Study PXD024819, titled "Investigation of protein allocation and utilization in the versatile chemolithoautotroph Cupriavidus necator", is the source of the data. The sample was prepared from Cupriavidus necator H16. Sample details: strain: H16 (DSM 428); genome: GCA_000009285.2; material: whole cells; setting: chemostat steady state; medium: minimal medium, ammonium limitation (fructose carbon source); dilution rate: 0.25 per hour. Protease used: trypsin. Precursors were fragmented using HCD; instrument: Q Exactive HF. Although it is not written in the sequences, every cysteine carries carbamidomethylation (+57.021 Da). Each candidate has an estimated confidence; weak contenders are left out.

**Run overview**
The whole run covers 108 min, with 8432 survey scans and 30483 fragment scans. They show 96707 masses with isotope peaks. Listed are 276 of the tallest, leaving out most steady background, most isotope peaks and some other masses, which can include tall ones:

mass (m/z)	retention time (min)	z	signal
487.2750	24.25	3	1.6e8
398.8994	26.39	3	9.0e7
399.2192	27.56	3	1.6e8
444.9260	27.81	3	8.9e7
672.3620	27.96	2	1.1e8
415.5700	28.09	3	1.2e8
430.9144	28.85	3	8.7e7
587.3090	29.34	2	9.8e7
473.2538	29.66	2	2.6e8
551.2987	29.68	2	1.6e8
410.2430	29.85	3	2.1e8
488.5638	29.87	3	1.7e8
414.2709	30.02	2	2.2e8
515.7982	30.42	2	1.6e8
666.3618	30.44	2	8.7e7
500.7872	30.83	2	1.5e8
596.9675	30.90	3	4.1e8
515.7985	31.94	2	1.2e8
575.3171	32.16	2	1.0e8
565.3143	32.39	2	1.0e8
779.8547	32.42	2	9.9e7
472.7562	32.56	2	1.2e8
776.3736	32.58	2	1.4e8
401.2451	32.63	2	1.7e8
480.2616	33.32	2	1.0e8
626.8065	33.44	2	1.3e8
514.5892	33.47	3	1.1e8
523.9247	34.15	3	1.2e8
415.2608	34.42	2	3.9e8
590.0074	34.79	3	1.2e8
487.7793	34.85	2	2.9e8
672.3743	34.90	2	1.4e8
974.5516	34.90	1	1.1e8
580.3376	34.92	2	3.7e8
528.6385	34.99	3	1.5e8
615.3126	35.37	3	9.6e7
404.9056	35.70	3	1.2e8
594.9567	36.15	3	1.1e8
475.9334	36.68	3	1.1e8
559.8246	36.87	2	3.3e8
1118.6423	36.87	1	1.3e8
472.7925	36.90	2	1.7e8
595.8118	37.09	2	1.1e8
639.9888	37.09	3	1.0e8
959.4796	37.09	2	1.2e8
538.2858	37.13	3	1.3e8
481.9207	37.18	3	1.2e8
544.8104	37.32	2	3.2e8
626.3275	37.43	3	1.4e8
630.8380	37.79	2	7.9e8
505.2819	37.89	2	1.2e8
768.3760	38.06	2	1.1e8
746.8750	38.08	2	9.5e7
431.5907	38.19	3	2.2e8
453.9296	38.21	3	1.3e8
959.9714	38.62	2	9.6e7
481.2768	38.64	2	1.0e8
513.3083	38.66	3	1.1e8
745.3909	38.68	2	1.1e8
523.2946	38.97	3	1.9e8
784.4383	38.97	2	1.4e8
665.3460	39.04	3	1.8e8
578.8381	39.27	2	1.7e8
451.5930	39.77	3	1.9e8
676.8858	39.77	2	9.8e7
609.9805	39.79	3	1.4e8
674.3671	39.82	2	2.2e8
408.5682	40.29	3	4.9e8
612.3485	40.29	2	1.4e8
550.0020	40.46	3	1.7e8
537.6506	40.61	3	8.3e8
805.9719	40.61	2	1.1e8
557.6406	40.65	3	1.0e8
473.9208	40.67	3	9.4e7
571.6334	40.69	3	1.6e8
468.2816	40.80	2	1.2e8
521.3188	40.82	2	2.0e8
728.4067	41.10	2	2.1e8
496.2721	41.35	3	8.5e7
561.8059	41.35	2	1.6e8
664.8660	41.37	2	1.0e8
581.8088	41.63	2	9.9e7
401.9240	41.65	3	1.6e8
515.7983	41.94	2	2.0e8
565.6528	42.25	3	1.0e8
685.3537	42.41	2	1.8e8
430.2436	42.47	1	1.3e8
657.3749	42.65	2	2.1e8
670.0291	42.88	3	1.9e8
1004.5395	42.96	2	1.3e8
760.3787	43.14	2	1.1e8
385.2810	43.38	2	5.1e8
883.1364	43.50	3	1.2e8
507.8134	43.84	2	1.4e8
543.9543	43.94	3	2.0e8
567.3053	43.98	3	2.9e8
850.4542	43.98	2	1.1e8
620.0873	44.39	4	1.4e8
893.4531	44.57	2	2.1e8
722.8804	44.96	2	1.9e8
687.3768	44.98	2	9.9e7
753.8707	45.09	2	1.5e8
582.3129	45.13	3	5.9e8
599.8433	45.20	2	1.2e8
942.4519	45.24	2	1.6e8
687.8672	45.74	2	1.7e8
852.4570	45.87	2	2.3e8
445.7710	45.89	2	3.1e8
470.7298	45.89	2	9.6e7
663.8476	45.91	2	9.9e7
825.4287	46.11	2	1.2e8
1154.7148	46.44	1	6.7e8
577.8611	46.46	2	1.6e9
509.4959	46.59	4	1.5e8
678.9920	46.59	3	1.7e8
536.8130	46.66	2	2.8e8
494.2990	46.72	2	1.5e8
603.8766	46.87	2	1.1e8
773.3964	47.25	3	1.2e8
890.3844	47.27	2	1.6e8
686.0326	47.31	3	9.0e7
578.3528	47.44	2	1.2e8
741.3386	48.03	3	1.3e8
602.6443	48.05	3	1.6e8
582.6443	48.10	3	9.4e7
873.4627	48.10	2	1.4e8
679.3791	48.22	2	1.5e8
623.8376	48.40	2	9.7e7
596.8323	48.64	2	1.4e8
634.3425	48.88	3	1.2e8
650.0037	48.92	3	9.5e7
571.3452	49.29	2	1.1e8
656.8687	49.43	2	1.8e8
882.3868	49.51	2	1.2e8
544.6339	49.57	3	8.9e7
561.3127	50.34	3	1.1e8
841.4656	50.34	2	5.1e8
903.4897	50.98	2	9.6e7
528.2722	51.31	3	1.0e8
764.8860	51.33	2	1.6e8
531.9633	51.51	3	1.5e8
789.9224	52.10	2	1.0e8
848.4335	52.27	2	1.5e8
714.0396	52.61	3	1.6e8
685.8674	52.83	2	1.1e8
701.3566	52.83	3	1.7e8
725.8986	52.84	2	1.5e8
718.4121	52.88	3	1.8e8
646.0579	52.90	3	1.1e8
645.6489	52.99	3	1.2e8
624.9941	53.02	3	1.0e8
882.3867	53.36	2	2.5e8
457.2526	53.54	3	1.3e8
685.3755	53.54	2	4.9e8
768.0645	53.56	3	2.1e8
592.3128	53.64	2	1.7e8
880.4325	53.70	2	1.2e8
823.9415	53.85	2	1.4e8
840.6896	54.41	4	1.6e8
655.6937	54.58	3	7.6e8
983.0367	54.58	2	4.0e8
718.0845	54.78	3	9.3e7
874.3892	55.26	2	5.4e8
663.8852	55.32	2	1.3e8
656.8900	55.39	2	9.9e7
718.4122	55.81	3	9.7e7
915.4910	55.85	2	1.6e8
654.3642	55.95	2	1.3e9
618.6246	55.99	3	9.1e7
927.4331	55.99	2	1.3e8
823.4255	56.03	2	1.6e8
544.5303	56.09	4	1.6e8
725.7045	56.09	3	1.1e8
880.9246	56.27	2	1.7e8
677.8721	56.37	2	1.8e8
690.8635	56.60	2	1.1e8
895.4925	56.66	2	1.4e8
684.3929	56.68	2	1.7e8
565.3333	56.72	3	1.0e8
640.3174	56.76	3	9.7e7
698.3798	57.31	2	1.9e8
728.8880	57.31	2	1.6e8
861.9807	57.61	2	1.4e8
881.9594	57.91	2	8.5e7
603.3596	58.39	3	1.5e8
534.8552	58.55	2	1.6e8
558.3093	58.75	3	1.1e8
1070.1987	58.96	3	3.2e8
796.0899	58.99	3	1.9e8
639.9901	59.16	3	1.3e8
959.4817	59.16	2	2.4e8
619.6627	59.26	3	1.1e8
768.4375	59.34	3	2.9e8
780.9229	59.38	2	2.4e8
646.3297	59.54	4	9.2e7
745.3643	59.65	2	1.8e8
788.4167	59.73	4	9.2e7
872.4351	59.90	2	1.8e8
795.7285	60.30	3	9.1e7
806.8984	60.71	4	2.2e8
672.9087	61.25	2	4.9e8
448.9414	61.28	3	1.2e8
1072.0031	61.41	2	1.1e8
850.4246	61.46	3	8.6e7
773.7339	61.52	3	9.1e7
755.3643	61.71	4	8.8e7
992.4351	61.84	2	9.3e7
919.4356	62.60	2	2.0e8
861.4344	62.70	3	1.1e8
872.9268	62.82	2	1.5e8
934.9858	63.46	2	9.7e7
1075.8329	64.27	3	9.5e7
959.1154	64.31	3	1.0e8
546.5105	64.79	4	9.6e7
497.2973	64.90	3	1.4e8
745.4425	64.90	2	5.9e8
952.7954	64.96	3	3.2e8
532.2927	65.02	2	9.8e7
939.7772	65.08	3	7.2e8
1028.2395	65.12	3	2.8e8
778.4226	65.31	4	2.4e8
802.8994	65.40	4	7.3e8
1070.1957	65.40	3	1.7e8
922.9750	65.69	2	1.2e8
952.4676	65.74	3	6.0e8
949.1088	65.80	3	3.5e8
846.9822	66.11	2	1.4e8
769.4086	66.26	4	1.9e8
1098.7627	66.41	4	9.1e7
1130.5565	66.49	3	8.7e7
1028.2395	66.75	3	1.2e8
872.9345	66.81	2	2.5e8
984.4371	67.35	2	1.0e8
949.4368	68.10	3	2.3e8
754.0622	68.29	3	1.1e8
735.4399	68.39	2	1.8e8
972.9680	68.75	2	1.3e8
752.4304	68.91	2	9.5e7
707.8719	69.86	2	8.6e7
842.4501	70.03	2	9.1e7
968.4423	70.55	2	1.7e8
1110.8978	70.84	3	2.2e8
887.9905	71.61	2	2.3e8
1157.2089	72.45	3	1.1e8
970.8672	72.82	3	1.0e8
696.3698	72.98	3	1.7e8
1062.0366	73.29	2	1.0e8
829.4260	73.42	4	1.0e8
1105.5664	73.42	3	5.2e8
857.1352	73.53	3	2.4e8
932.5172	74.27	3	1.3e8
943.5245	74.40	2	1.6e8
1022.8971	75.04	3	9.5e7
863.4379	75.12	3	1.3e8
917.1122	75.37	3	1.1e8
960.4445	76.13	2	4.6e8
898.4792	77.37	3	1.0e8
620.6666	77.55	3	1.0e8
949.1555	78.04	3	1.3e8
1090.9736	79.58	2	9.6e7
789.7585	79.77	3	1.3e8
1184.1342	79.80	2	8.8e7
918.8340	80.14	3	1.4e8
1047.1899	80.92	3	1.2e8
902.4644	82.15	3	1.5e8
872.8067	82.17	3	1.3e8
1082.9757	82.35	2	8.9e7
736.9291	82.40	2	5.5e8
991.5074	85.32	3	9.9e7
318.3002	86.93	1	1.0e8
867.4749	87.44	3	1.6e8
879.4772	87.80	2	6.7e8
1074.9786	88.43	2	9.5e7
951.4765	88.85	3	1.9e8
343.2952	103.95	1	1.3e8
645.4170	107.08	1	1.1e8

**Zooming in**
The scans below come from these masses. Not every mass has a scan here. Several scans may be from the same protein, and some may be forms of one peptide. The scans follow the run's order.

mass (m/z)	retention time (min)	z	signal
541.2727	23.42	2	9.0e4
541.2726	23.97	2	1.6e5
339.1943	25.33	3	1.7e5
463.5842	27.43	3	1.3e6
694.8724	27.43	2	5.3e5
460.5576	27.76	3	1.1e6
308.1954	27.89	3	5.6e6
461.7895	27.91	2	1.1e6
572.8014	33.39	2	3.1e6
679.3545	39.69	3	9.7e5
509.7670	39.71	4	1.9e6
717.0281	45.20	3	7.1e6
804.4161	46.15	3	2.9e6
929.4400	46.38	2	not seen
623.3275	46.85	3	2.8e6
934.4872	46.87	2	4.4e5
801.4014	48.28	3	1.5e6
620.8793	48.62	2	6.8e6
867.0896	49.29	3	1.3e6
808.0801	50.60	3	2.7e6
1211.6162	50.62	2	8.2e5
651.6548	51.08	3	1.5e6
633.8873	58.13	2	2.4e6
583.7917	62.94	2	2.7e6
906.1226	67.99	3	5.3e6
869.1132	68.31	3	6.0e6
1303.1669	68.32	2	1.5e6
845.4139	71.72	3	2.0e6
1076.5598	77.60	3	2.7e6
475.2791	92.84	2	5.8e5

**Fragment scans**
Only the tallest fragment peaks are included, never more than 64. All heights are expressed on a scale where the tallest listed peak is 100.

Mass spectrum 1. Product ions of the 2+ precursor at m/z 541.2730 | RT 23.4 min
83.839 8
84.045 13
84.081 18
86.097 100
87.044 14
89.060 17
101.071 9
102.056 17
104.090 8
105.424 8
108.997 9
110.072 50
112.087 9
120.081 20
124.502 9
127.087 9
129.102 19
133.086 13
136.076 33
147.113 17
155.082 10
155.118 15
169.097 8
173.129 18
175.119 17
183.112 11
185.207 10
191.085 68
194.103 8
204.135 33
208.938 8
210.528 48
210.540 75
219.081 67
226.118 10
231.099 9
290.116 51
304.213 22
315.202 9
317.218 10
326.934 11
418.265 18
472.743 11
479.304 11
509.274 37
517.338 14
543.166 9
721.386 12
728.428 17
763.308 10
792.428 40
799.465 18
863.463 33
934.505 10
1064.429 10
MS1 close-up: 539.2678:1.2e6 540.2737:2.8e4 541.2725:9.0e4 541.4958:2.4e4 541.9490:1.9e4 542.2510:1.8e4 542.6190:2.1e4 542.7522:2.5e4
Ions assigned:
147.11 y1 +K
204.14 y2 +G
317.22 y3 +L
418.27 y4 +T
517.34 y5 +V
721.39 y7 +GM(ox)
792.43 y8 +A
863.46 y9 +A
934.51 y10 +A
219.08 b2 +M(ox)A
290.12 b3 +A
129.10 y1-H2O
728.43 y8-CH4SO
799.47 y9-CH4SO
155.08 b2-CH4SO
226.12 b3-CH4SO
191.09 a2
509.27 precursor-CH4SO^2
84.08 immonium K-NH3
86.10 immonium L/I
Likeliest peptide: M(ox)AAAGM(ox)VTLGK
Match confidence: confident
Protein: Glutamyl-tRNA(Gln) amidotransferase subunit A (gatA, Q0KFF8)

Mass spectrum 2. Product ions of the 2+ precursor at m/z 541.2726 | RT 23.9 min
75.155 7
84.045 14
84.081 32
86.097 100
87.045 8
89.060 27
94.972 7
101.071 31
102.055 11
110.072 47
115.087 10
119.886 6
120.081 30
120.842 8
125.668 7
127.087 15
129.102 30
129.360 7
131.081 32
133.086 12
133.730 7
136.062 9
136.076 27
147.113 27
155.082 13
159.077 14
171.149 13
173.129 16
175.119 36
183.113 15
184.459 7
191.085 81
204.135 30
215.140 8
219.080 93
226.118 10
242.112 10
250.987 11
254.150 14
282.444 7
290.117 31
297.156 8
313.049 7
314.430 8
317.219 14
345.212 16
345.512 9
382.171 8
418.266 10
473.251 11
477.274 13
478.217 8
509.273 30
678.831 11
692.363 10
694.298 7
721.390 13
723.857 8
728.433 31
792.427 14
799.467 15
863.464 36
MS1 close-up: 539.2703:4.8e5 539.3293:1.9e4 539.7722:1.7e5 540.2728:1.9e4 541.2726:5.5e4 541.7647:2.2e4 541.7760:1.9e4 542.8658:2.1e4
Same precursor as scan 1 and at about the same time. Recurring here: scan 1's b3, y1, y2, y3, y4, y7, y8 and y9.
Ions assigned:
147.11 y1 +K
204.14 y2 +G
317.22 y3 +L
418.27 y4 +T
721.39 y7 +GM(ox)V
792.43 y8 +A
863.46 y9 +A
219.08 b2 +M(ox)A
290.12 b3 +A
129.10 y1-H2O
728.43 y8-CH4SO
799.47 y9-CH4SO
155.08 b2-CH4SO
226.12 b3-CH4SO
297.16 b4-CH4SO
191.09 a2
509.27 precursor-CH4SO^2
84.08 immonium K-NH3
86.10 immonium L/I
Likeliest peptide: M(ox)AAAGM(ox)VTLGK
Match confidence: confident
Protein: Glutamyl-tRNA(Gln) amidotransferase subunit A (gatA, Q0KFF8)

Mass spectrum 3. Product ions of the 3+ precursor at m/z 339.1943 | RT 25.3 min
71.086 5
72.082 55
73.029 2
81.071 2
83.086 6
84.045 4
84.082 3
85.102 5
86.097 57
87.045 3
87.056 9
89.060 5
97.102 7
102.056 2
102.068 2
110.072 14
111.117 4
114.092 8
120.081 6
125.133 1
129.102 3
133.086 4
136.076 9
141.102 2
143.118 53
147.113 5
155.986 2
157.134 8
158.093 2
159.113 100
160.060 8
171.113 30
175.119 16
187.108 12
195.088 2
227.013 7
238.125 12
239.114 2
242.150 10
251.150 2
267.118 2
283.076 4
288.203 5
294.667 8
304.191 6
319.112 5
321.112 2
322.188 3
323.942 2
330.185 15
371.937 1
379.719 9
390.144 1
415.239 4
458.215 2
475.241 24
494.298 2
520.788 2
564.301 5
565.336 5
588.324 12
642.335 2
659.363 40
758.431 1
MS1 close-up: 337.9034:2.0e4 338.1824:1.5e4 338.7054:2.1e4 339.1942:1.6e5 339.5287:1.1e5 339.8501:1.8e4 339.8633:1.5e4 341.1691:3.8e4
Ions assigned:
175.12 y1 +R
475.24 y3 +HY
238.13 y3^2
588.32 y4 +I
294.67 y4^2
659.36 y5 +A
330.19 y5^2
758.43 y6 +V
379.72 y6^2
415.24 y7^2 +A
187.11 b2 +SV
158.09 y1-NH3
458.22 y3-NH3
642.34 y5-NH3
159.11 a2
143.12 internal-VA-CO
171.11 internal-VA
242.15 internal-AVA
251.15 internal-IH
322.19 internal-AIH
72.08 immonium V
86.10 immonium L/I
110.07 immonium H
136.08 immonium Y
Likeliest peptide: SVAVAIHYR
Match confidence: confident
Protein: Trehalose 6-phosphate phosphatase (otsB, Q0KEJ3)

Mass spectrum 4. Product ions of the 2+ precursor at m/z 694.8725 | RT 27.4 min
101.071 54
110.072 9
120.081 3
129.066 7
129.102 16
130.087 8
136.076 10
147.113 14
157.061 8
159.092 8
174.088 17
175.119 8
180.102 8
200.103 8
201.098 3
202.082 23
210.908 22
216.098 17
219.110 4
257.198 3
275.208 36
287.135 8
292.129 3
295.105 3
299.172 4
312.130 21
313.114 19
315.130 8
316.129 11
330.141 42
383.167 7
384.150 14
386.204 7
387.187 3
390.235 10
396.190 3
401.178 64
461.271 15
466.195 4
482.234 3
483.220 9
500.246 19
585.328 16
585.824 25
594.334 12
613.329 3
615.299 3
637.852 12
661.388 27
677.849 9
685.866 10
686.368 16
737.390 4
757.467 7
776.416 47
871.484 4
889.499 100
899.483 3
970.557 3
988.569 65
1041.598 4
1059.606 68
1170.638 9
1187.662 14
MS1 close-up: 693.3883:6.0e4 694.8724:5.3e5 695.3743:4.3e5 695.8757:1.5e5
Ions assigned:
147.11 y1 +K
275.21 y2 +K
390.24 y3 +D
461.27 y4 +A
661.39 y6 +SI
776.42 y7 +D
889.50 y8 +I
988.57 y9 +V
1059.61 y10 +A
1187.66 y11 +Q
594.33 y11^2
637.85 y12^2 +S
202.08 b2 +NS
330.14 b3 +Q
401.18 b4 +A
500.25 b5 +V
613.33 b6 +I
129.10 y1-H2O
130.09 y1-NH3
257.20 y2-H2O
871.48 y8-H2O
970.56 y9-H2O
1041.60 y10-H2O
1170.64 y11-NH3
585.33 y11-H2O^2
585.82 y11-NH3^2
312.13 b3-H2O
313.11 b3-NH3
383.17 b4-H2O
384.15 b4-NH3
482.23 b5-H2O
483.22 b5-NH3
174.09 a2
685.87 precursor-H2O^2
200.10 internal-QA
216.10 internal-SQ
287.14 internal-SQA
299.17 internal-QAV
386.20 internal-SQAV
387.19 internal-DSIA
101.07 immonium Q
686.37 precursor-H2O^2+i
Likeliest peptide: NSQAVIDSIADKK
Match confidence: confident
Protein: Small ribosomal subunit protein bS20 (rpsT, Q0K781)

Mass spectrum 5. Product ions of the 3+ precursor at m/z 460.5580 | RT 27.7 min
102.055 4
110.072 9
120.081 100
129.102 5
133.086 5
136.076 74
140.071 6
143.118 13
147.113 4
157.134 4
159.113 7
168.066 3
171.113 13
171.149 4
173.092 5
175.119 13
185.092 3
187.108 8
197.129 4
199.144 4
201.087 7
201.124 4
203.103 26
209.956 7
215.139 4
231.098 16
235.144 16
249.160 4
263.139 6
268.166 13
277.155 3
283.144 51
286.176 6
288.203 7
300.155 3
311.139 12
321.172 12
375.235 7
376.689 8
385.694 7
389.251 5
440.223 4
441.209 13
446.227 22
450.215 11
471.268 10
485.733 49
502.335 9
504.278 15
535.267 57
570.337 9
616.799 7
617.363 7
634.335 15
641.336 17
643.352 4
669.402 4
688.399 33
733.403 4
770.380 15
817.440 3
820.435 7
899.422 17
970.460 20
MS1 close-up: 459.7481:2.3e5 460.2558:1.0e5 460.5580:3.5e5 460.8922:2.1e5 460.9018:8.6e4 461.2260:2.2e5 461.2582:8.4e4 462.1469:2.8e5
Ions assigned:
175.12 y1 +R
288.20 y2 +L
375.24 y3 +S
504.28 y4 +E
641.34 y5 +H
321.17 y5^2
770.38 y6 +E
385.69 y6^2
899.42 y7 +E
450.22 y7^2
970.46 y8 +A
485.73 y8^2
535.27 y9^2 +V
616.80 y10^2 +Y
311.14 b2 +FY
376.69 y6-H2O^2
441.21 y7-H2O^2
283.14 a2
143.12 internal-VA-CO
171.11 internal-VA
173.09 internal-AE-CO
201.09 internal-AE
201.12 internal-SL
235.14 internal-YV-CO
263.14 internal-YV
300.16 internal-VAE
102.06 immonium E
110.07 immonium H
120.08 immonium F
136.08 immonium Y
Likeliest peptide: FYVAEEHESLR
Match confidence: confident
Protein: FkbM family methyltransferase (E6A55_14800, A0AAE5ZFH3)
Probably mixed in: VSVVGVGM(ox)R [z=2] - b2 187.11, b3 286.18, y6 634.34, y7 733.40, y8 820.44

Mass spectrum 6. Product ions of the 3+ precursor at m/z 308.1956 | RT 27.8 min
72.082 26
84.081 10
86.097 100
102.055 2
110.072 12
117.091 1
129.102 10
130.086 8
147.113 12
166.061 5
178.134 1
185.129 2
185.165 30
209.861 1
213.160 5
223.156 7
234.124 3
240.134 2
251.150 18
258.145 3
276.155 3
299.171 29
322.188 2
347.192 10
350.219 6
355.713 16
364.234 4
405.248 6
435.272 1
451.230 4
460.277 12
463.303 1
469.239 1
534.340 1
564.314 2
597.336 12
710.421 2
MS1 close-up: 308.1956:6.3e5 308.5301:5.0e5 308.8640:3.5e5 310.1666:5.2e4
Ions assigned:
147.11 y1 +K
276.16 y2 +E
347.19 y3 +A
460.28 y4 +I
597.34 y5 +H
299.17 y5^2
710.42 y6 +L
355.71 y6^2
405.25 y7^2 +V
213.16 b2 +LV
463.30 b4 +LH
129.10 y1-H2O
130.09 y1-NH3
258.15 y2-H2O
185.17 a2
185.13 internal-IA
223.16 internal-LH-CO
251.15 internal-LH
322.19 internal-HIA
350.22 internal-VLH
364.23 internal-LHI
435.27 internal-LHIA
451.23 internal-HIAE
72.08 immonium V
84.08 immonium K-NH3
86.10 immonium L/I
102.06 immonium E
110.07 immonium H
Likeliest peptide: LVLHIAEK
Match confidence: confident
Protein: Dienelactone hydrolase family protein (H16_A3488, Q0K615)

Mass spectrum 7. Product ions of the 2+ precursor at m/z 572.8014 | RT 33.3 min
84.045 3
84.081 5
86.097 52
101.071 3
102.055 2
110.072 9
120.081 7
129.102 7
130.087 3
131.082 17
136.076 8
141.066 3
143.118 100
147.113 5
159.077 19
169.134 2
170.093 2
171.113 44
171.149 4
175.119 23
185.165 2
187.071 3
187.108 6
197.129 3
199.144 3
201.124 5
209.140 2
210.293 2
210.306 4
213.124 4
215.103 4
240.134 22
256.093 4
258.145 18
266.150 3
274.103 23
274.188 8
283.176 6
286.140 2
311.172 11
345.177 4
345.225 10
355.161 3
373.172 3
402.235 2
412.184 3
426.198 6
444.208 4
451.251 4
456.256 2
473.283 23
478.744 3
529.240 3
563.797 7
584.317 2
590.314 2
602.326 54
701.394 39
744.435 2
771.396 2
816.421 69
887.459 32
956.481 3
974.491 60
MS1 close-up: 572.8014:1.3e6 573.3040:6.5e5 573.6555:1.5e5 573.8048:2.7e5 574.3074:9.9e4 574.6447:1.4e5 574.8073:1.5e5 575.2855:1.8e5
Ions assigned:
175.12 y1 +R
274.19 y2 +V
345.23 y3 +A
473.28 y4 +Q
602.33 y5 +E
701.39 y6 +V
816.42 y7 +D
887.46 y8 +A
974.49 y9 +S
171.11 b2 +GL
258.15 b3 +S
444.21 b5 +AD
456.26 y4-NH3
584.32 y5-H2O
956.48 y9-H2O
478.74 y9-H2O^2
240.13 b3-H2O
311.17 b4-H2O
426.20 b5-H2O
143.12 a2
563.80 precursor-H2O^2
131.08 internal-SA-CO
141.07 internal-SA-H2O
159.08 internal-SA
187.07 internal-AD
187.11 internal-DV-CO
201.12 internal-LS
215.10 internal-DV
256.09 internal-SAD-H2O
274.10 internal-SAD
286.14 internal-ADV
373.17 internal-SADV
84.05 immonium E-H2O
86.10 immonium L/I
101.07 immonium Q
102.06 immonium E
Likeliest peptide: GLSADVEQAVR
Match confidence: confident
Protein: Glutamyl-tRNA(Gln) amidotransferase subunit A (gatA, Q0KFF8)

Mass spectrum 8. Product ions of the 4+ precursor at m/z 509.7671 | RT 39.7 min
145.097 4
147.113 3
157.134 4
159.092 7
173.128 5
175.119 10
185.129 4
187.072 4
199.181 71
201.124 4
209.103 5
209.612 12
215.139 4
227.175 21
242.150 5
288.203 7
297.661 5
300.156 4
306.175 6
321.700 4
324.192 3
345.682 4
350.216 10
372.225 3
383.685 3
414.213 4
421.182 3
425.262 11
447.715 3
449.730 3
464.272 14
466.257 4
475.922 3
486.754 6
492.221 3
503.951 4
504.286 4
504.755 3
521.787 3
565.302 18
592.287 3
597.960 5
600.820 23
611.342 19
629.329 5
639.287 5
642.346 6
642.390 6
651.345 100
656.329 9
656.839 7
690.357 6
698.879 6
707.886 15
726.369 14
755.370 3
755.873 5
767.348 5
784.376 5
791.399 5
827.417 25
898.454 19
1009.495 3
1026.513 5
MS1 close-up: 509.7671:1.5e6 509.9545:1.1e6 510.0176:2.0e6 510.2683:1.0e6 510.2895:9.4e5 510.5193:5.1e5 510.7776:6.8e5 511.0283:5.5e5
Ions assigned:
175.12 y1 +R
288.20 y2 +L
425.26 y3 +H
611.34 y4 +W
306.18 y4^2
726.37 y5 +D
827.42 y6 +T
414.21 y6^2
898.45 y7 +A
449.73 y7^2
300.16 y7^3
1026.51 y8 +Q
755.37 y12^2
227.18 b2 +LL
297.66 y4-NH3^2
1009.50 y8-NH3
504.76 y8-H2O^2
199.18 a2
209.10 internal-AH
242.15 internal-LQ
159.09 immonium W
755.87 y12^2+i
Likeliest peptide: LLQTAHAFQQATDWHLR
Match confidence: confident
Protein: Glutamyl-tRNA(Gln) amidotransferase subunit A (gatA, Q0KFF8)

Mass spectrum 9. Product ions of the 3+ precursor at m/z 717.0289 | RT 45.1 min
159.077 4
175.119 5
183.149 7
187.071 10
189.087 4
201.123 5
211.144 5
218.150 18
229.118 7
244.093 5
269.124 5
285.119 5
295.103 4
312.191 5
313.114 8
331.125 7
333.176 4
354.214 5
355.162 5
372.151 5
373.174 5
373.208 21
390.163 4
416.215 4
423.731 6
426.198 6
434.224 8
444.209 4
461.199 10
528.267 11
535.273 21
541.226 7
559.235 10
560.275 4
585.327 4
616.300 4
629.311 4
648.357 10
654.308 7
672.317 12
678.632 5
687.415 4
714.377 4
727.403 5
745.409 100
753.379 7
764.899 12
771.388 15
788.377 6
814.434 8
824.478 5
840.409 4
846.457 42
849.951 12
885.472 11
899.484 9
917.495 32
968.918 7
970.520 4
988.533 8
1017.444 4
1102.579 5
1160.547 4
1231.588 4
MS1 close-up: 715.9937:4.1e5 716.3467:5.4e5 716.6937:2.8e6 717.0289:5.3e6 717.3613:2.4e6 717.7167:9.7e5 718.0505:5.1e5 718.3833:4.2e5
Ions assigned: none made
Likeliest peptide: no peptide assigned

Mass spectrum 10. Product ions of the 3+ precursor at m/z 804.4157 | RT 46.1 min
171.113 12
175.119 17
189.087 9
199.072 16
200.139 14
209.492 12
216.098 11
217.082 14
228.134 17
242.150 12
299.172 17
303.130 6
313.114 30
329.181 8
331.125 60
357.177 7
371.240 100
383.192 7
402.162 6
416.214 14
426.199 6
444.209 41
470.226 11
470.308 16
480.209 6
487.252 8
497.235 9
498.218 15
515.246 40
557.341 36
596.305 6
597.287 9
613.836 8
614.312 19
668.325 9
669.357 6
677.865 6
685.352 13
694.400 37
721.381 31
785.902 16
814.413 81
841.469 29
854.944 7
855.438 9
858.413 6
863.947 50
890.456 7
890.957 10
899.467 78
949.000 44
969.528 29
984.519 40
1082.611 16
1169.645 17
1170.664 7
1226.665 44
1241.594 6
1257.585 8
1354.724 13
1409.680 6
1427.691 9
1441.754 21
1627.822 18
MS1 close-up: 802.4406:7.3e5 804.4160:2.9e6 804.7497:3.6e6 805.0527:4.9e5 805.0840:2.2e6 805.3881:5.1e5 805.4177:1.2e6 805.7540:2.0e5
Ions assigned:
175.12 y1 +R
371.24 y3 +PV
470.31 y4 +V
557.34 y5 +S
694.40 y6 +H
841.47 y7 +F
969.53 y8 +Q
1082.61 y9 +L
1169.65 y10 +S
1226.67 y11 +G
613.84 y11^2
1354.72 y12 +Q
677.87 y12^2
1441.75 y13 +S
721.38 y13^2
785.90 y14^2 +E
1627.82 y15 +G
814.41 y15^2
863.95 y16^2 +V
899.47 y17^2 +A
949.00 y18^2 +V
984.52 y19^2 +A
217.08 b2 +DT
331.13 b3 +N
444.21 b4 +L
515.25 b5 +A
614.31 b6 +V
685.35 b7 +A
669.36 y12-NH3^2
854.94 y16-H2O^2
855.44 y16-NH3^2
890.46 y17-H2O^2
890.96 y17-NH3^2
199.07 b2-H2O
313.11 b3-H2O
426.20 b4-H2O
497.24 b5-H2O
498.22 b5-NH3
596.31 b6-H2O
597.29 b6-NH3
668.33 b7-NH3
189.09 a2
303.13 a3
416.21 a4
487.25 a5
171.11 internal-AV
200.14 internal-NL-CO
216.10 internal-TN
228.13 internal-NL
242.15 internal-LQ
299.17 internal-NLA
329.18 internal-TNL
357.18 internal-AVGE
402.16 internal-GESQ
Likeliest peptide: DTNLAVAVGESQGSLQFHSVPVR
Match confidence: confident
Protein: FkbM family methyltransferase (E6A55_14800, A0AAE5ZFH3)

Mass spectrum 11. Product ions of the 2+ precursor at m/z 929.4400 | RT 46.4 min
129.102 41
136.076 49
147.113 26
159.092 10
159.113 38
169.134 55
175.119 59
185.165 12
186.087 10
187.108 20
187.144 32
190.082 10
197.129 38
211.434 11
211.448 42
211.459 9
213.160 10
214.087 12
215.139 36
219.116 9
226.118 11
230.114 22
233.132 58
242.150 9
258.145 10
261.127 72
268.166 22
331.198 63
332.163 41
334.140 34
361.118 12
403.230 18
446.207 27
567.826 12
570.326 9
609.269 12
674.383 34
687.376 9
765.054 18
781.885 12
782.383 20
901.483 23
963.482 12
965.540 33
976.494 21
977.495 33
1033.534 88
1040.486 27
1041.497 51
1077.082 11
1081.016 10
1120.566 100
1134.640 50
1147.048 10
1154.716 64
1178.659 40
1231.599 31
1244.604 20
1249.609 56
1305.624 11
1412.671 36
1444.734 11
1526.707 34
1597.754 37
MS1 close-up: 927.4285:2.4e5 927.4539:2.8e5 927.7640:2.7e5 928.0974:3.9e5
Ions assigned:
175.12 y1 +R
403.23 y3 +VE
674.38 y6 +ATV
1033.53 y9 +PFD
1120.57 y10 +S
1249.61 y11 +E
1412.67 y12 +Y
1526.71 y13 +N
1597.75 y14 +A
261.13 b2 +M(ox)L
332.16 b3 +A
446.21 b4 +N
609.27 b5 +Y
1231.60 y11-H2O
197.13 b2-CH4SO
268.17 b3-CH4SO
233.13 a2
186.09 internal-AN
334.14 internal-FDA
136.08 immonium Y
Likeliest peptide: M(ox)LANYESPFDATVVER
Match confidence: confident
Protein: Glutamyl-tRNA(Gln) amidotransferase subunit A (gatA, Q0KFF8)

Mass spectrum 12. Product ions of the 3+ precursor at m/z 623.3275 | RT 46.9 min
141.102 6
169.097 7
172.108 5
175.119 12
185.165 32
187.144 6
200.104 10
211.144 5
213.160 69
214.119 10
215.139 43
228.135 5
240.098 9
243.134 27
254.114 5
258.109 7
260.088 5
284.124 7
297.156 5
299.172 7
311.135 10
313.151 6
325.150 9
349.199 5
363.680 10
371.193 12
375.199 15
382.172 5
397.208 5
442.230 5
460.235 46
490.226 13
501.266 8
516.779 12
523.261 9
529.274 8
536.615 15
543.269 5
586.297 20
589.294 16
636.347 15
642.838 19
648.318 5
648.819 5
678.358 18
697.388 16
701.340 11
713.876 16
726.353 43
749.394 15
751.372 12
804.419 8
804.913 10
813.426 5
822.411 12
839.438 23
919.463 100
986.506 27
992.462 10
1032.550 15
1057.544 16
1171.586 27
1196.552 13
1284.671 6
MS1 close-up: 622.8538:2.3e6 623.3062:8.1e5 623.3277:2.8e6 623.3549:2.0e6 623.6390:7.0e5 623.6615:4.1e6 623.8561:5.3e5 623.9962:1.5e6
Ions assigned:
175.12 y1 +R
375.20 y3 +AE
490.23 y4 +D
589.29 y5 +V
726.35 y6 +H
363.68 y6^2
839.44 y7 +I
986.51 y8 +F
1057.54 y9 +A
529.27 y9^2
1171.59 y10 +N
586.30 y10^2
1284.67 y11 +L
642.84 y11^2
678.36 y12^2 +A
713.88 y13^2 +A
749.39 y14^2 +A
813.43 y15^2 +Q
243.13 b2 +IE
371.19 b3 +Q
442.23 b4 +A
697.39 b7 +AAL
822.41 y7-NH3
804.42 y15-H2O^2
804.91 y15-NH3^2
215.14 a2
172.11 internal-QA-CO
200.10 internal-QA
214.12 internal-AAA
228.14 internal-LN
240.10 internal-EQ-H2O
258.11 internal-EQ
299.17 internal-ALN
Likeliest peptide: IEQAAALNAFIHVDAER
Match confidence: confident
Protein: Glutamyl-tRNA(Gln) amidotransferase subunit A (gatA, Q0KFF8)

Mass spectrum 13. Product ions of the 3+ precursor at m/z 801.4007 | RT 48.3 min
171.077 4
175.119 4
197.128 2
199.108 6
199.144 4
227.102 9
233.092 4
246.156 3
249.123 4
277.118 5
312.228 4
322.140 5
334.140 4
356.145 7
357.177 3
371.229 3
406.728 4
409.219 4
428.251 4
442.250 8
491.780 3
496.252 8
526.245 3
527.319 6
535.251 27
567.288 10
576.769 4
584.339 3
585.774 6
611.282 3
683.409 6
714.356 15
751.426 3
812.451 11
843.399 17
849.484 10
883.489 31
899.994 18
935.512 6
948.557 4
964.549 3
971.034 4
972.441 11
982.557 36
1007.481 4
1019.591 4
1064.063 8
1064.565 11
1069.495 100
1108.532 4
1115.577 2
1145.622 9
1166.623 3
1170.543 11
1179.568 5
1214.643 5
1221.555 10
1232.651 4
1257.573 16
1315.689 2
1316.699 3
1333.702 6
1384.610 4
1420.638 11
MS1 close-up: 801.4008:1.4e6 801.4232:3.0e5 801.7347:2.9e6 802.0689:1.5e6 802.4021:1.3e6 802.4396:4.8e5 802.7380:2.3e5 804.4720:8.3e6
Ions assigned:
175.12 y1 +R
246.16 y2 +A
409.22 y3 +Y
496.25 y4 +S
567.29 y5 +A
714.36 y6 +F
843.40 y7 +E
972.44 y8 +E
1069.50 y9 +P
535.25 y9^2
1170.54 y10 +T
585.77 y10^2
1257.57 y11 +S
1420.64 y12 +Y
371.23 b3 +KLE
428.25 b4 +G
527.32 b5 +V
584.34 b6 +G
683.41 b7 +V
812.45 b8 +E
406.73 b8^2
883.49 b9 +A
442.25 b9^2
982.56 b10 +V
491.78 b10^2
1145.62 b11 +Y
1232.65 b12 +S
1333.70 b13 +T
526.25 y9-H2O^2
576.77 y10-H2O^2
1007.48 y19-H2O^2
964.55 b10-H2O
1214.64 b12-H2O
1315.69 b13-H2O
199.11 internal-TP
227.10 internal-PE
249.12 internal-EF-CO
277.12 internal-EF
356.15 internal-PEE
357.18 internal-GVEA
1316.70 b13-H2O+i
Likeliest peptide: KLEGVGVEAVYSTPEEFASYAR
Match confidence: confident
Protein: Probable extra-cytoplasmic solute receptor (H16_A0144, Q0KFC5)
Probably mixed in: SAYLM(ox)AVGGAAYLVAK [z=2] - b3 322.14, y9 849.48, y10 948.56, y11 1019.59, y12 1166.62

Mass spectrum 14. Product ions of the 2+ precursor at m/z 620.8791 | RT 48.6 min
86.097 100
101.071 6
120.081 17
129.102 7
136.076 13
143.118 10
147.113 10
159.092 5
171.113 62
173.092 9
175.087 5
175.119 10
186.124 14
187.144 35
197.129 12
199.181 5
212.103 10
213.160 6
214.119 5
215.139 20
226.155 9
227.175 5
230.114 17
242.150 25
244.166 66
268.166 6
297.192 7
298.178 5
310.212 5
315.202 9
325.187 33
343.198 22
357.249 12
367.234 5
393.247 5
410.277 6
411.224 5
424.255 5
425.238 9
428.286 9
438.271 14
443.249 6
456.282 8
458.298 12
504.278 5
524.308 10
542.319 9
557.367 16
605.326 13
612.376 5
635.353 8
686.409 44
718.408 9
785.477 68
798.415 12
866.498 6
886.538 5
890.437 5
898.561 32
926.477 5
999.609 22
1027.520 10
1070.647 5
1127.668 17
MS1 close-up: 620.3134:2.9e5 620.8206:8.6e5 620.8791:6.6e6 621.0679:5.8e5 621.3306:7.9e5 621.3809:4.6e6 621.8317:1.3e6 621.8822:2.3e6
Ions assigned:
147.11 y1 +K
244.17 y2 +P
357.25 y3 +L
458.30 y4 +T
557.37 y5 +V
686.41 y6 +E
785.48 y7 +V
898.56 y8 +L
999.61 y9 +T
1070.65 y10 +A
1127.67 y11 +G
171.11 b2 +LG
242.15 b3 +A
343.20 b4 +T
456.28 b5 +L
129.10 y1-H2O
226.16 y2-H2O
325.19 b4-H2O
438.27 b5-H2O
866.50 b9-H2O
143.12 a2
315.20 a4
428.29 a5
173.09 internal-AT
187.14 internal-TL-CO
197.13 internal-TL-H2O
212.10 internal-GAT-H2O
213.16 internal-LV
215.14 internal-TL
230.11 internal-GAT
443.25 internal-TLVE
86.10 immonium L/I
Likeliest peptide: LGATLVEVTLPK
Match confidence: confident
Protein: Glutamyl-tRNA(Gln) amidotransferase subunit A (gatA, Q0KFF8)

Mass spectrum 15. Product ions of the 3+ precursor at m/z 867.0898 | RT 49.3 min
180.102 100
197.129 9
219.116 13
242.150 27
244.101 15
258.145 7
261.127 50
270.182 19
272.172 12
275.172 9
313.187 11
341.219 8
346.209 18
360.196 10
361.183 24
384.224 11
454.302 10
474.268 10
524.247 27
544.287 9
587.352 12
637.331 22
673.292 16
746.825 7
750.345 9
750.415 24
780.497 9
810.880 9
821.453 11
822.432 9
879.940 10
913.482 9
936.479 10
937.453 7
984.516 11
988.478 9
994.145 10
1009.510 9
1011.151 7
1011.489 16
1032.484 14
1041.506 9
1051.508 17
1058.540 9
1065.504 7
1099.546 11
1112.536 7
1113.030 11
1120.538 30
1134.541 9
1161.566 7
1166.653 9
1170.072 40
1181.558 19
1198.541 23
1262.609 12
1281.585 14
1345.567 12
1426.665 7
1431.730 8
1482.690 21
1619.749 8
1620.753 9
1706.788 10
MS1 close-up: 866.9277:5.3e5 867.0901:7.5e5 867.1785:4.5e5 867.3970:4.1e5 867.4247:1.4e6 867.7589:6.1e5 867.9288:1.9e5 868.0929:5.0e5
Ions assigned:
275.17 y2 +QK
346.21 y3 +A
474.27 y4 +Q
587.35 y5 +L
750.42 y6 +Y
913.48 y7 +Y
984.52 y8 +A
1099.55 y9 +D
1262.61 y10 +Y
1482.69 y12 +GY
1619.75 y13 +H
1706.79 y14 +S
1041.51 y17^2 +YVL
1120.54 y19^2 +GT
1170.07 y20^2 +V
261.13 b2 +IM(ox)
360.20 b3 +V
258.15 y2-NH3
1161.57 y20-NH3^2
197.13 b2-CH4SO
313.19 internal-LQA
1620.75 y13+i
Likeliest peptide: IM(ox)VGTYVLSHGYYDAYYLQAQK
Match confidence: confident
Protein: Glutamyl-tRNA(Gln) amidotransferase subunit A (gatA, Q0KFF8)
Probably mixed in: AVAFM(ox)M(ox)DDALLYGER [z=2] - b3 242.15, y3 361.18, y4 524.25, y5 637.33, y7 821.45, y8 936.48, y9 1051.51, y10 1198.54

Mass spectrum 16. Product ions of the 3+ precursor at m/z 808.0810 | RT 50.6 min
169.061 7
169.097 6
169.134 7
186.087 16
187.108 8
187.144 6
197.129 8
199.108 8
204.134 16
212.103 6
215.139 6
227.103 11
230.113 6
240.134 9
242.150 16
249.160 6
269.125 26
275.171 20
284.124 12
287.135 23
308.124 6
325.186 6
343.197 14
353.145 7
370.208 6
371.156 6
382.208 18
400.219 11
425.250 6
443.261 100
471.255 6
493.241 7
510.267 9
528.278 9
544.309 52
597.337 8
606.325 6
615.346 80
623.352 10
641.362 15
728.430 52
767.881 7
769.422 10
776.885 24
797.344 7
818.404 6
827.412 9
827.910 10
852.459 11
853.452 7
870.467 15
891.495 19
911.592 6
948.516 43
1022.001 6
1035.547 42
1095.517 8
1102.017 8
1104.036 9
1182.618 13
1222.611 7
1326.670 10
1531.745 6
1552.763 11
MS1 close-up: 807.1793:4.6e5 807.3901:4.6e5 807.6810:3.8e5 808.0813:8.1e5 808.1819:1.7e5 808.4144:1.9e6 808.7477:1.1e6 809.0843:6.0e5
Ions assigned:
204.13 y2 +GK
275.17 y3 +A
443.26 y5 +PA
544.31 y6 +T
615.35 y7 +A
728.43 y8 +L
891.50 y9 +Y
948.52 y10 +G
1035.55 y11 +S
1182.62 y12 +F
1326.67 y14 +GS
1552.76 y16 +PE
776.89 y16^2
827.41 y17^2 +T
186.09 b2 +GQ
287.14 b3 +T
400.22 b4 +I
528.28 b5 +Q
641.36 b6 +I
769.42 b7 +Q
870.47 b8 +T
1531.75 b15
187.11 y2-NH3
597.34 y7-H2O
767.88 y16-H2O^2
818.40 y17-H2O^2
169.06 b2-NH3
269.13 b3-H2O
382.21 b4-H2O
510.27 b5-H2O
623.35 b6-H2O
852.46 b8-H2O
1222.61 b12-H2O
169.10 internal-PA
187.14 internal-TI-CO
197.13 internal-TI-H2O
199.11 internal-TP
212.10 internal-QT-H2O
215.14 internal-TI
227.10 internal-PE
230.11 internal-QT
240.13 internal-PAA
242.15 internal-IQ
284.12 internal-PEG
308.12 internal-SGY
325.19 internal-QTI-H2O
343.20 internal-QTI
370.21 internal-QIQ
371.16 internal-PEGS
471.26 internal-QTIQ
827.91 y17^2+i
Likeliest peptide: GQTIQIQTPEGSFSGYLATPAAGK
Match confidence: confident
Protein: Dienelactone hydrolase family protein (H16_A3488, Q0K615)

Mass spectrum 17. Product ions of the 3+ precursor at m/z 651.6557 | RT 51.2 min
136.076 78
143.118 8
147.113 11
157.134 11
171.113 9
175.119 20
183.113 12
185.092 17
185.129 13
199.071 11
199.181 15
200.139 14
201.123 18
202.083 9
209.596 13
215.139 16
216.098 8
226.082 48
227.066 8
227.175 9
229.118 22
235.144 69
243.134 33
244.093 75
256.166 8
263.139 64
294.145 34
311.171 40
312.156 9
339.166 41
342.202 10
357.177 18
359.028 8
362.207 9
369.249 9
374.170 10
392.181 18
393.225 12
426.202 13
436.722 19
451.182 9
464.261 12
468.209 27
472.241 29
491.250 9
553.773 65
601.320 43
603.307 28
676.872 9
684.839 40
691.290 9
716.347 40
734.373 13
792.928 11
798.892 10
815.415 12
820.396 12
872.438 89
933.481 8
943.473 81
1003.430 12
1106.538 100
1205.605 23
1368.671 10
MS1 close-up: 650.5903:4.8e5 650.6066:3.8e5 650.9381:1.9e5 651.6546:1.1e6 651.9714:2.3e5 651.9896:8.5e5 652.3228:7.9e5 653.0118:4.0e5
Ions assigned:
175.12 y1 +R
393.23 y3 +FA
464.26 y4 +A
601.32 y5 +H
716.35 y6 +D
815.42 y7 +V
872.44 y8 +G
436.72 y8^2
943.47 y9 +A
472.24 y9^2
1106.54 y10 +Y
553.77 y10^2
1205.61 y11 +V
603.31 y11^2
1368.67 y12 +Y
684.84 y12^2
734.37 y13^2 +V
798.89 y14^2 +E
244.09 b2 +EN
357.18 b3 +I
226.08 b2-H2O
227.07 b2-NH3
339.17 b3-H2O
468.21 b4-H2O
216.10 a2
201.12 internal-EV-CO
215.14 internal-IE-CO
229.12 internal-EV
235.14 internal-VY-CO
243.13 internal-IE
263.14 internal-VY
342.20 internal-IEV
362.21 internal-VYV
374.17 internal-EVY-H2O
392.18 internal-EVY
426.20 internal-YVY
491.25 internal-EVYV
136.08 immonium Y
Likeliest peptide: ENIEVYVYAGVDHAFAR
Match confidence: confident
Protein: Dienelactone hydrolase family protein (H16_A3488, Q0K615)

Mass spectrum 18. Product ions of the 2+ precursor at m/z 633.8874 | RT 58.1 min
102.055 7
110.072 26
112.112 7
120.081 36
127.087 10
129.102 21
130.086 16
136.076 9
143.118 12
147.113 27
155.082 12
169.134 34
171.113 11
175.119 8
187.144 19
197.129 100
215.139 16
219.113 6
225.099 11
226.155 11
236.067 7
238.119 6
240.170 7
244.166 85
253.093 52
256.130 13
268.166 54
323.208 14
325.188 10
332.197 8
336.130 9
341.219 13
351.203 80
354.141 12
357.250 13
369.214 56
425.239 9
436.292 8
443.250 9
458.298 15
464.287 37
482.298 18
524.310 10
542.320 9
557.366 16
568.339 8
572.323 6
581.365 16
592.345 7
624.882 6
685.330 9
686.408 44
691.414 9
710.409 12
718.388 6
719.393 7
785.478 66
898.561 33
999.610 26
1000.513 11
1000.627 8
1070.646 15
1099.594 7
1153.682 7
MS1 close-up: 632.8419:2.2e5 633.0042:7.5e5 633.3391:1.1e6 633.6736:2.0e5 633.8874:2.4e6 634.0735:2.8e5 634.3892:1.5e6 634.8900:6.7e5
Relative to scan 14, this peptide measures about 26.02 Da heavier. Recurring here: scan 14's y3, y4, y5, y6, y7, y8, y9 and y10. Moved by the same mass: that scan's b2 to 197.13, b3 to 268.17, b4 to 369.21, b5 to 482.30.
Ions assigned:
147.11 y1 +K
244.17 y2 +P
357.25 y3 +L
458.30 y4 +T
557.37 y5 +V
686.41 y6 +E
785.48 y7 +V
898.56 y8 +L
999.61 y9 +T
1070.65 y10 +A
197.13 b2 +(+26)-LG
268.17 b3 +A
369.21 b4 +T
482.30 b5 +L
581.37 b6 +V
710.41 b7 +E
129.10 y1-H2O
130.09 y1-NH3
226.16 y2-H2O
351.20 b4-H2O
464.29 b5-H2O
112.11 a1
169.13 a2
240.17 a3
341.22 a4
624.88 precursor-H2O^2
187.14 internal-TL-CO
215.14 internal-TL
443.25 internal-TLVE
102.06 immonium E
Likeliest peptide: (+26)-LGATLVEVTLPK
Match confidence: probable
Protein: Glutamyl-tRNA(Gln) amidotransferase subunit A (gatA, Q0KFF8)

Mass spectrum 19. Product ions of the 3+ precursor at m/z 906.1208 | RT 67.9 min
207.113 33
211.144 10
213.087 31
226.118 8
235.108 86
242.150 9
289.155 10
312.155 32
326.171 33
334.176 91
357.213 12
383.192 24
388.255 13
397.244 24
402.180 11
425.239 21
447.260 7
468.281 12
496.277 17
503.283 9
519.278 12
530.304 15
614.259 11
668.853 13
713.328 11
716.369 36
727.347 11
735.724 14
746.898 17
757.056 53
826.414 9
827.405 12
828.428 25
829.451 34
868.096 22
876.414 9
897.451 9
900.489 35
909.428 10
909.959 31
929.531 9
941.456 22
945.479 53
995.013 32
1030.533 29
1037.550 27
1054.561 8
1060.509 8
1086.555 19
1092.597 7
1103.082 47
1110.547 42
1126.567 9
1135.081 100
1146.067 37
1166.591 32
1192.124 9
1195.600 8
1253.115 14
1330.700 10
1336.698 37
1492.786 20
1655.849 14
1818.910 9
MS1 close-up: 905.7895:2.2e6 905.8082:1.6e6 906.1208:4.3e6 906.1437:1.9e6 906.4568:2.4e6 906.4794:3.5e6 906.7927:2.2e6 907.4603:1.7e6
Ions assigned:
530.30 y5
716.37 y7 +GE
829.45 y8 +L
900.49 y9 +A
1037.55 y10 +H
519.28 y10^2
1166.59 y11 +E
1336.70 y13 +GI
668.85 y13^2
1492.79 y15 +GV
746.90 y15^2
1655.85 y16 +Y
828.43 y16^2
1818.91 y17 +Y
909.96 y17^2
945.48 y18^2 +A
995.01 y19^2 +V
1030.53 y20^2 +A
1110.55 y21^2 +C
1146.07 y22^2 +A
1195.60 y23^2 +V
1253.12 y24^2 +D
868.10 y25^3 +P
211.14 b2 +LP
326.17 b3 +D
425.24 b4 +V
496.28 b5 +A
727.35 b7 +CA
826.41 b8 +V
897.45 b9 +A
1060.51 b10 +Y
397.24 a4
468.28 a5
207.11 internal-AY-CO
213.09 internal-PD
235.11 internal-AY
242.15 internal-AVA
312.16 internal-PDV
334.18 internal-VAY
383.19 internal-PDVA
402.18 internal-VACA
614.26 internal-PDVACA
Likeliest peptide: LPDVACAVAYYGVGIEHALGEAANVR with an M+1 precursor
Match confidence: confident
Protein: Dienelactone hydrolase family protein (H16_A3488, Q0K615)

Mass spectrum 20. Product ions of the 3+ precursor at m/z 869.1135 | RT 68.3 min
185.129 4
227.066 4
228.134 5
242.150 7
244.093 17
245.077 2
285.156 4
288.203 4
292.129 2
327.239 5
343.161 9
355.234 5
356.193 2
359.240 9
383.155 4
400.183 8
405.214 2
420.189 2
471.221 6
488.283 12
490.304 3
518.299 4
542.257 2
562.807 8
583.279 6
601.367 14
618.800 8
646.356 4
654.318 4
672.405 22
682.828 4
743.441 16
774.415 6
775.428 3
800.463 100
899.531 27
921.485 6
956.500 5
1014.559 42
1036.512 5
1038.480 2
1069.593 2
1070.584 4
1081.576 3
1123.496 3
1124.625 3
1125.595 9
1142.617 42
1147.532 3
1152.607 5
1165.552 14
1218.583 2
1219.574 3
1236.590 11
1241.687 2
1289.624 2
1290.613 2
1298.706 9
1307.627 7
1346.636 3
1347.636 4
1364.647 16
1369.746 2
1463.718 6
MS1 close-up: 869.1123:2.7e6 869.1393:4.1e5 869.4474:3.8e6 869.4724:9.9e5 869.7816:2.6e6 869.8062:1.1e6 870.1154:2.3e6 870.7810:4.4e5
Ions assigned:
288.20 y2 +LR
359.24 y3 +A
488.28 y4 +E
601.37 y5 +L
672.41 y6 +A
743.44 y7 +A
800.46 y8 +G
899.53 y9 +V
1014.56 y10 +D
1142.62 y11 +Q
1241.69 y12 +V
1298.71 y13 +G
1369.75 y14 +A
185.13 b2 +AL
242.15 b3 +G
355.23 b4 +L
518.30 b5 +Y
646.36 b6 +Q
774.42 b7 +Q
921.49 b8 +F
1036.51 b9 +D
1165.55 b10 +E
1236.59 b11 +A
1307.63 b12 +A
1364.65 b13 +G
1463.72 b14 +V
1125.60 y11-NH3
562.81 y11-H2O^2
1147.53 b10-H2O
1218.58 b11-H2O
1219.57 b11-NH3
1289.62 b12-H2O
1346.64 b13-H2O
327.24 a4
490.30 a5
227.07 internal-DE-H2O
228.13 internal-VQ
244.09 internal-QD
245.08 internal-DE
285.16 internal-GVQ
292.13 internal-YQ
343.16 internal-VQD
356.19 internal-AGVQ
400.18 internal-GVQD
405.21 internal-LYQ
420.19 internal-YQQ
1347.64 b13-H2O+i
Likeliest peptide: ALGLYQQFDEAAGVQDVGAALEALR
Match confidence: confident
Protein: Dienelactone hydrolase family protein (H16_A3488, Q0K615)

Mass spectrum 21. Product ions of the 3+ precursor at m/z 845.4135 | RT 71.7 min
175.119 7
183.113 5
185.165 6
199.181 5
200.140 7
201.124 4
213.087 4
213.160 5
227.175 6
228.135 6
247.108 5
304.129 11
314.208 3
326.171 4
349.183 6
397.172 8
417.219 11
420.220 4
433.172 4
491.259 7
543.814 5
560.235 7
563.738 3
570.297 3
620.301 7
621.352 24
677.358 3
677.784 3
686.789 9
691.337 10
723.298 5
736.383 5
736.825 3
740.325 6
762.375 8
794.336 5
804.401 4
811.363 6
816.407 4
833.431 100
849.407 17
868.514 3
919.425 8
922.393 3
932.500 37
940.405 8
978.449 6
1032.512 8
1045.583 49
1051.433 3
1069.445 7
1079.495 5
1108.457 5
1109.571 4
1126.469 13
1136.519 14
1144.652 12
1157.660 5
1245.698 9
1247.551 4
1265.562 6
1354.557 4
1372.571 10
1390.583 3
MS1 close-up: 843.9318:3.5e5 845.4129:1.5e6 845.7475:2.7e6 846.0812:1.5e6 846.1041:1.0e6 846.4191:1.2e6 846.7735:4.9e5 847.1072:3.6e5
Ions assigned:
175.12 y1 +R
621.35 y4 +LFW
736.38 y5 +D
833.43 y6 +P
417.22 y6^2
932.50 y7 +V
1045.58 y8 +L
1144.65 y9 +V
1245.70 y10 +T
228.14 b2 +QV
740.33 b6
811.36 b7 +A
940.41 b8 +E
1069.45 b9 +E
1126.47 b10 +G
1390.58 b12 +YT
816.41 y6-NH3
397.17 b4-NH3
560.24 b5-NH3
723.30 b6-NH3
794.34 b7-NH3
922.39 b8-H2O
1051.43 b9-H2O
1108.46 b10-H2O
1372.57 b12-H2O
200.14 a2
183.11 internal-TV-H2O
185.17 internal-VL-CO
201.12 internal-TV
213.09 internal-PD
213.16 internal-VL
314.21 internal-TVL
326.17 internal-PDL
Likeliest peptide: QVADYYAEEGYTVLVPDLFWR
Match confidence: confident
Protein: Dienelactone hydrolase family protein (H16_A3488, Q0K615)

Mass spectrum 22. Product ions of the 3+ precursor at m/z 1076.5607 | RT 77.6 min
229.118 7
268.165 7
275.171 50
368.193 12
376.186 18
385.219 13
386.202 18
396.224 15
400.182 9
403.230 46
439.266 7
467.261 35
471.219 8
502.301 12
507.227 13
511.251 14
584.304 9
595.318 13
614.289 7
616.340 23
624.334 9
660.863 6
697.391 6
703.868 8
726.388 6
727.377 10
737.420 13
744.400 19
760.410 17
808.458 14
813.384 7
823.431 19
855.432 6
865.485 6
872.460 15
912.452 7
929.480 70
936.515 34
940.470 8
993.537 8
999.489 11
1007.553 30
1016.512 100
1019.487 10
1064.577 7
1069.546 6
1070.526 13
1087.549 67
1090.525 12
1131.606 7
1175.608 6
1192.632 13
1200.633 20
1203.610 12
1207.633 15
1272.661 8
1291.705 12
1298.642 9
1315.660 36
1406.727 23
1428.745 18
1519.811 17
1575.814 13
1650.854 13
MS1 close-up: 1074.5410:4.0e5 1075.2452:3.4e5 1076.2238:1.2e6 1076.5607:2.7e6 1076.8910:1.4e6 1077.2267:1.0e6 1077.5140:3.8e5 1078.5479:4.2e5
Ions assigned:
275.17 y3 +AGK
403.23 y4 +Q
502.30 y5 +V
616.34 y6 +N
744.40 y7 +Q
872.46 y8 +Q
929.48 y9 +G
1016.51 y10 +S
1087.55 y11 +A
1200.63 y12 +L
1315.66 y13 +D
1428.75 y14 +L
1575.81 y15 +F
368.19 b5
467.26 b6 +V
595.32 b7 +Q
823.43 b9 +DL
936.52 b10 +L
1007.55 b11 +A
1064.58 b12 +G
1192.63 b13 +Q
1291.71 b14 +V
1406.73 b15 +D
1519.81 b16 +L
1650.85 b17 +M
385.22 y4-H2O
386.20 y4-NH3
727.38 y7-NH3
855.43 y8-NH3
912.45 y9-NH3
999.49 y10-NH3
1069.55 y11-H2O
1070.53 y11-NH3
1298.64 y13-NH3
1175.61 b13-NH3
439.27 a6
229.12 internal-DL
268.17 internal-PAV
376.19 internal-FLD
396.22 internal-PAVQ
400.18 internal-GQVD
507.23 internal-DLMF
511.25 internal-PAVQD
624.33 internal-PAVQDL
Likeliest peptide: GAAPAVQDLLAGQVDLMFLDLASGQQNVQAGK with an M+2 precursor
Match confidence: confident
Protein: Probable extra-cytoplasmic solute receptor (H16_A0144, Q0KFC5)

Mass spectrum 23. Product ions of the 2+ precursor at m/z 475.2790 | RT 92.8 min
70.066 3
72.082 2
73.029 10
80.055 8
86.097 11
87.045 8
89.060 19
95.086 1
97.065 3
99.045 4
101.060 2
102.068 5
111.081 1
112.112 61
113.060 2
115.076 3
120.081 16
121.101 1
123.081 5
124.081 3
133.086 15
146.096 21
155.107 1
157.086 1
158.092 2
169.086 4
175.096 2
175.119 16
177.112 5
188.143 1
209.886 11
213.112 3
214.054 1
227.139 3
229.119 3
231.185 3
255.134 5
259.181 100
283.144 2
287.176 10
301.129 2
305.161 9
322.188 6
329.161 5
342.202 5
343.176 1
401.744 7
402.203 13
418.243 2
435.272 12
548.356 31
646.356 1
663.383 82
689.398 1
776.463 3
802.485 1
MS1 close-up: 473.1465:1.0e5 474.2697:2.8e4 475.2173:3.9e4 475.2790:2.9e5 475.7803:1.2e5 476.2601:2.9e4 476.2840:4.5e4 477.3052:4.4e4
Ions assigned:
175.12 y1 +R
322.19 y2 +F
435.27 y3 +L
548.36 y4 +I
402.20 b4
158.09 y1-NH3
305.16 y2-NH3
418.24 y3-NH3
86.10 immonium L/I
120.08 immonium F
Likeliest peptide: SGEKILFR
Match confidence: possible
Protein: Patatin-like phospholipase family protein (E6A55_12350, A0AAE6DHA5), if the peptide is right

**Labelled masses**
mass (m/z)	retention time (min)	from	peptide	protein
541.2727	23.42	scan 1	M(ox)AAAGM(ox)VTLGK	gatA
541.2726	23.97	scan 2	M(ox)AAAGM(ox)VTLGK	gatA
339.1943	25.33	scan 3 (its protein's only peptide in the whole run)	SVAVAIHYR	otsB (rests on one peptide)
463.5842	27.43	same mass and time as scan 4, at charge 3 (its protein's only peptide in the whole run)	NSQAVIDSIADKK	rpsT (rests on one peptide)
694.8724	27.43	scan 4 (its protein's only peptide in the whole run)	NSQAVIDSIADKK	rpsT (rests on one peptide)
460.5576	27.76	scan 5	FYVAEEHESLR	FkbM family methyltransferase (A0AAE5ZFH3)
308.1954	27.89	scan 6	LVLHIAEK	Dienelactone hydrolase family protein (Q0K615)
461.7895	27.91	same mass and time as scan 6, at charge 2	LVLHIAEK	Dienelactone hydrolase family protein (Q0K615)
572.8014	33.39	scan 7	GLSADVEQAVR	gatA
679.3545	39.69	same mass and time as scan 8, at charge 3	LLQTAHAFQQATDWHLR	gatA
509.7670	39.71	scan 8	LLQTAHAFQQATDWHLR	gatA
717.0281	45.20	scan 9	unknown	-
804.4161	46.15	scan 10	DTNLAVAVGESQGSLQFHSVPVR	FkbM family methyltransferase (A0AAE5ZFH3)
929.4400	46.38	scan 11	M(ox)LANYESPFDATVVER	gatA
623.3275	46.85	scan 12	IEQAAALNAFIHVDAER	gatA
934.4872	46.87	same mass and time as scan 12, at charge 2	IEQAAALNAFIHVDAER	gatA
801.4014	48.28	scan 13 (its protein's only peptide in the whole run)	KLEGVGVEAVYSTPEEFASYAR	Probable extra-cytoplasmic solute receptor (Q0KFC5) (rests on one peptide)
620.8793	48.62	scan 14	LGATLVEVTLPK	gatA
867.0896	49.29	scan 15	IM(ox)VGTYVLSHGYYDAYYLQAQK	gatA
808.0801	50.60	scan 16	GQTIQIQTPEGSFSGYLATPAAGK	Dienelactone hydrolase family protein (Q0K615)
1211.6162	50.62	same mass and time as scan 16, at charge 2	GQTIQIQTPEGSFSGYLATPAAGK	Dienelactone hydrolase family protein (Q0K615)
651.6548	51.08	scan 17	ENIEVYVYAGVDHAFAR	Dienelactone hydrolase family protein (Q0K615)
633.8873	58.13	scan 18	(+26)-LGATLVEVTLPK	gatA
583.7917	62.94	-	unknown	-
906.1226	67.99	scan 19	LPDVACAVAYYGVGIEHALGEAANVR with an M+1 precursor	Dienelactone hydrolase family protein (Q0K615)
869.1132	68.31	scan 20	ALGLYQQFDEAAGVQDVGAALEALR	Dienelactone hydrolase family protein (Q0K615)
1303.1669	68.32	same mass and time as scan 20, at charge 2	ALGLYQQFDEAAGVQDVGAALEALR	Dienelactone hydrolase family protein (Q0K615)
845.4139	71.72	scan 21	QVADYYAEEGYTVLVPDLFWR	Dienelactone hydrolase family protein (Q0K615)
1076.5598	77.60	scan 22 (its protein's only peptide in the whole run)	GAAPAVQDLLAGQVDLMFLDLASGQQNVQAGK with an M+2 precursor	Probable extra-cytoplasmic solute receptor (Q0KFC5) (rests on one peptide)
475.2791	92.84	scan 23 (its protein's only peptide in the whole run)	SGEKILFR (uncertain)	Patatin-like phospholipase family protein (A0AAE6DHA5), if the peptide is right (rests on one peptide)

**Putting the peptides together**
- Scans 1, 2, 7, 8, 11, 12, 14, 15 and 18: 7 peptides of Glutamyl-tRNA(Gln) amidotransferase subunit A (gatA, Q0KFF8). These scans cover residues 36-52, 96-122, 285-295, 304-315, 373-394 and 480-496 of its 501 residues.
- Scans 5 and 10: 2 peptides of FkbM family methyltransferase (E6A55_14800, A0AAE5ZFH3). These scans cover residues 71-93 and 201-211 of its 415 residues.
- Scans 6, 16, 17, 19, 20 and 21: 6 peptides of Dienelactone hydrolase family protein (H16_A3488, Q0K615). These scans cover residues 2-25, 44-64, 81-105, 133-158, 161-168 and 188-204 of its 409 residues.
- Scans 13 and 22: 2 peptides of Probable extra-cytoplasmic solute receptor (H16_A0144, Q0KFC5). These scans cover residues 195-226 and 293-314 of its 332 residues.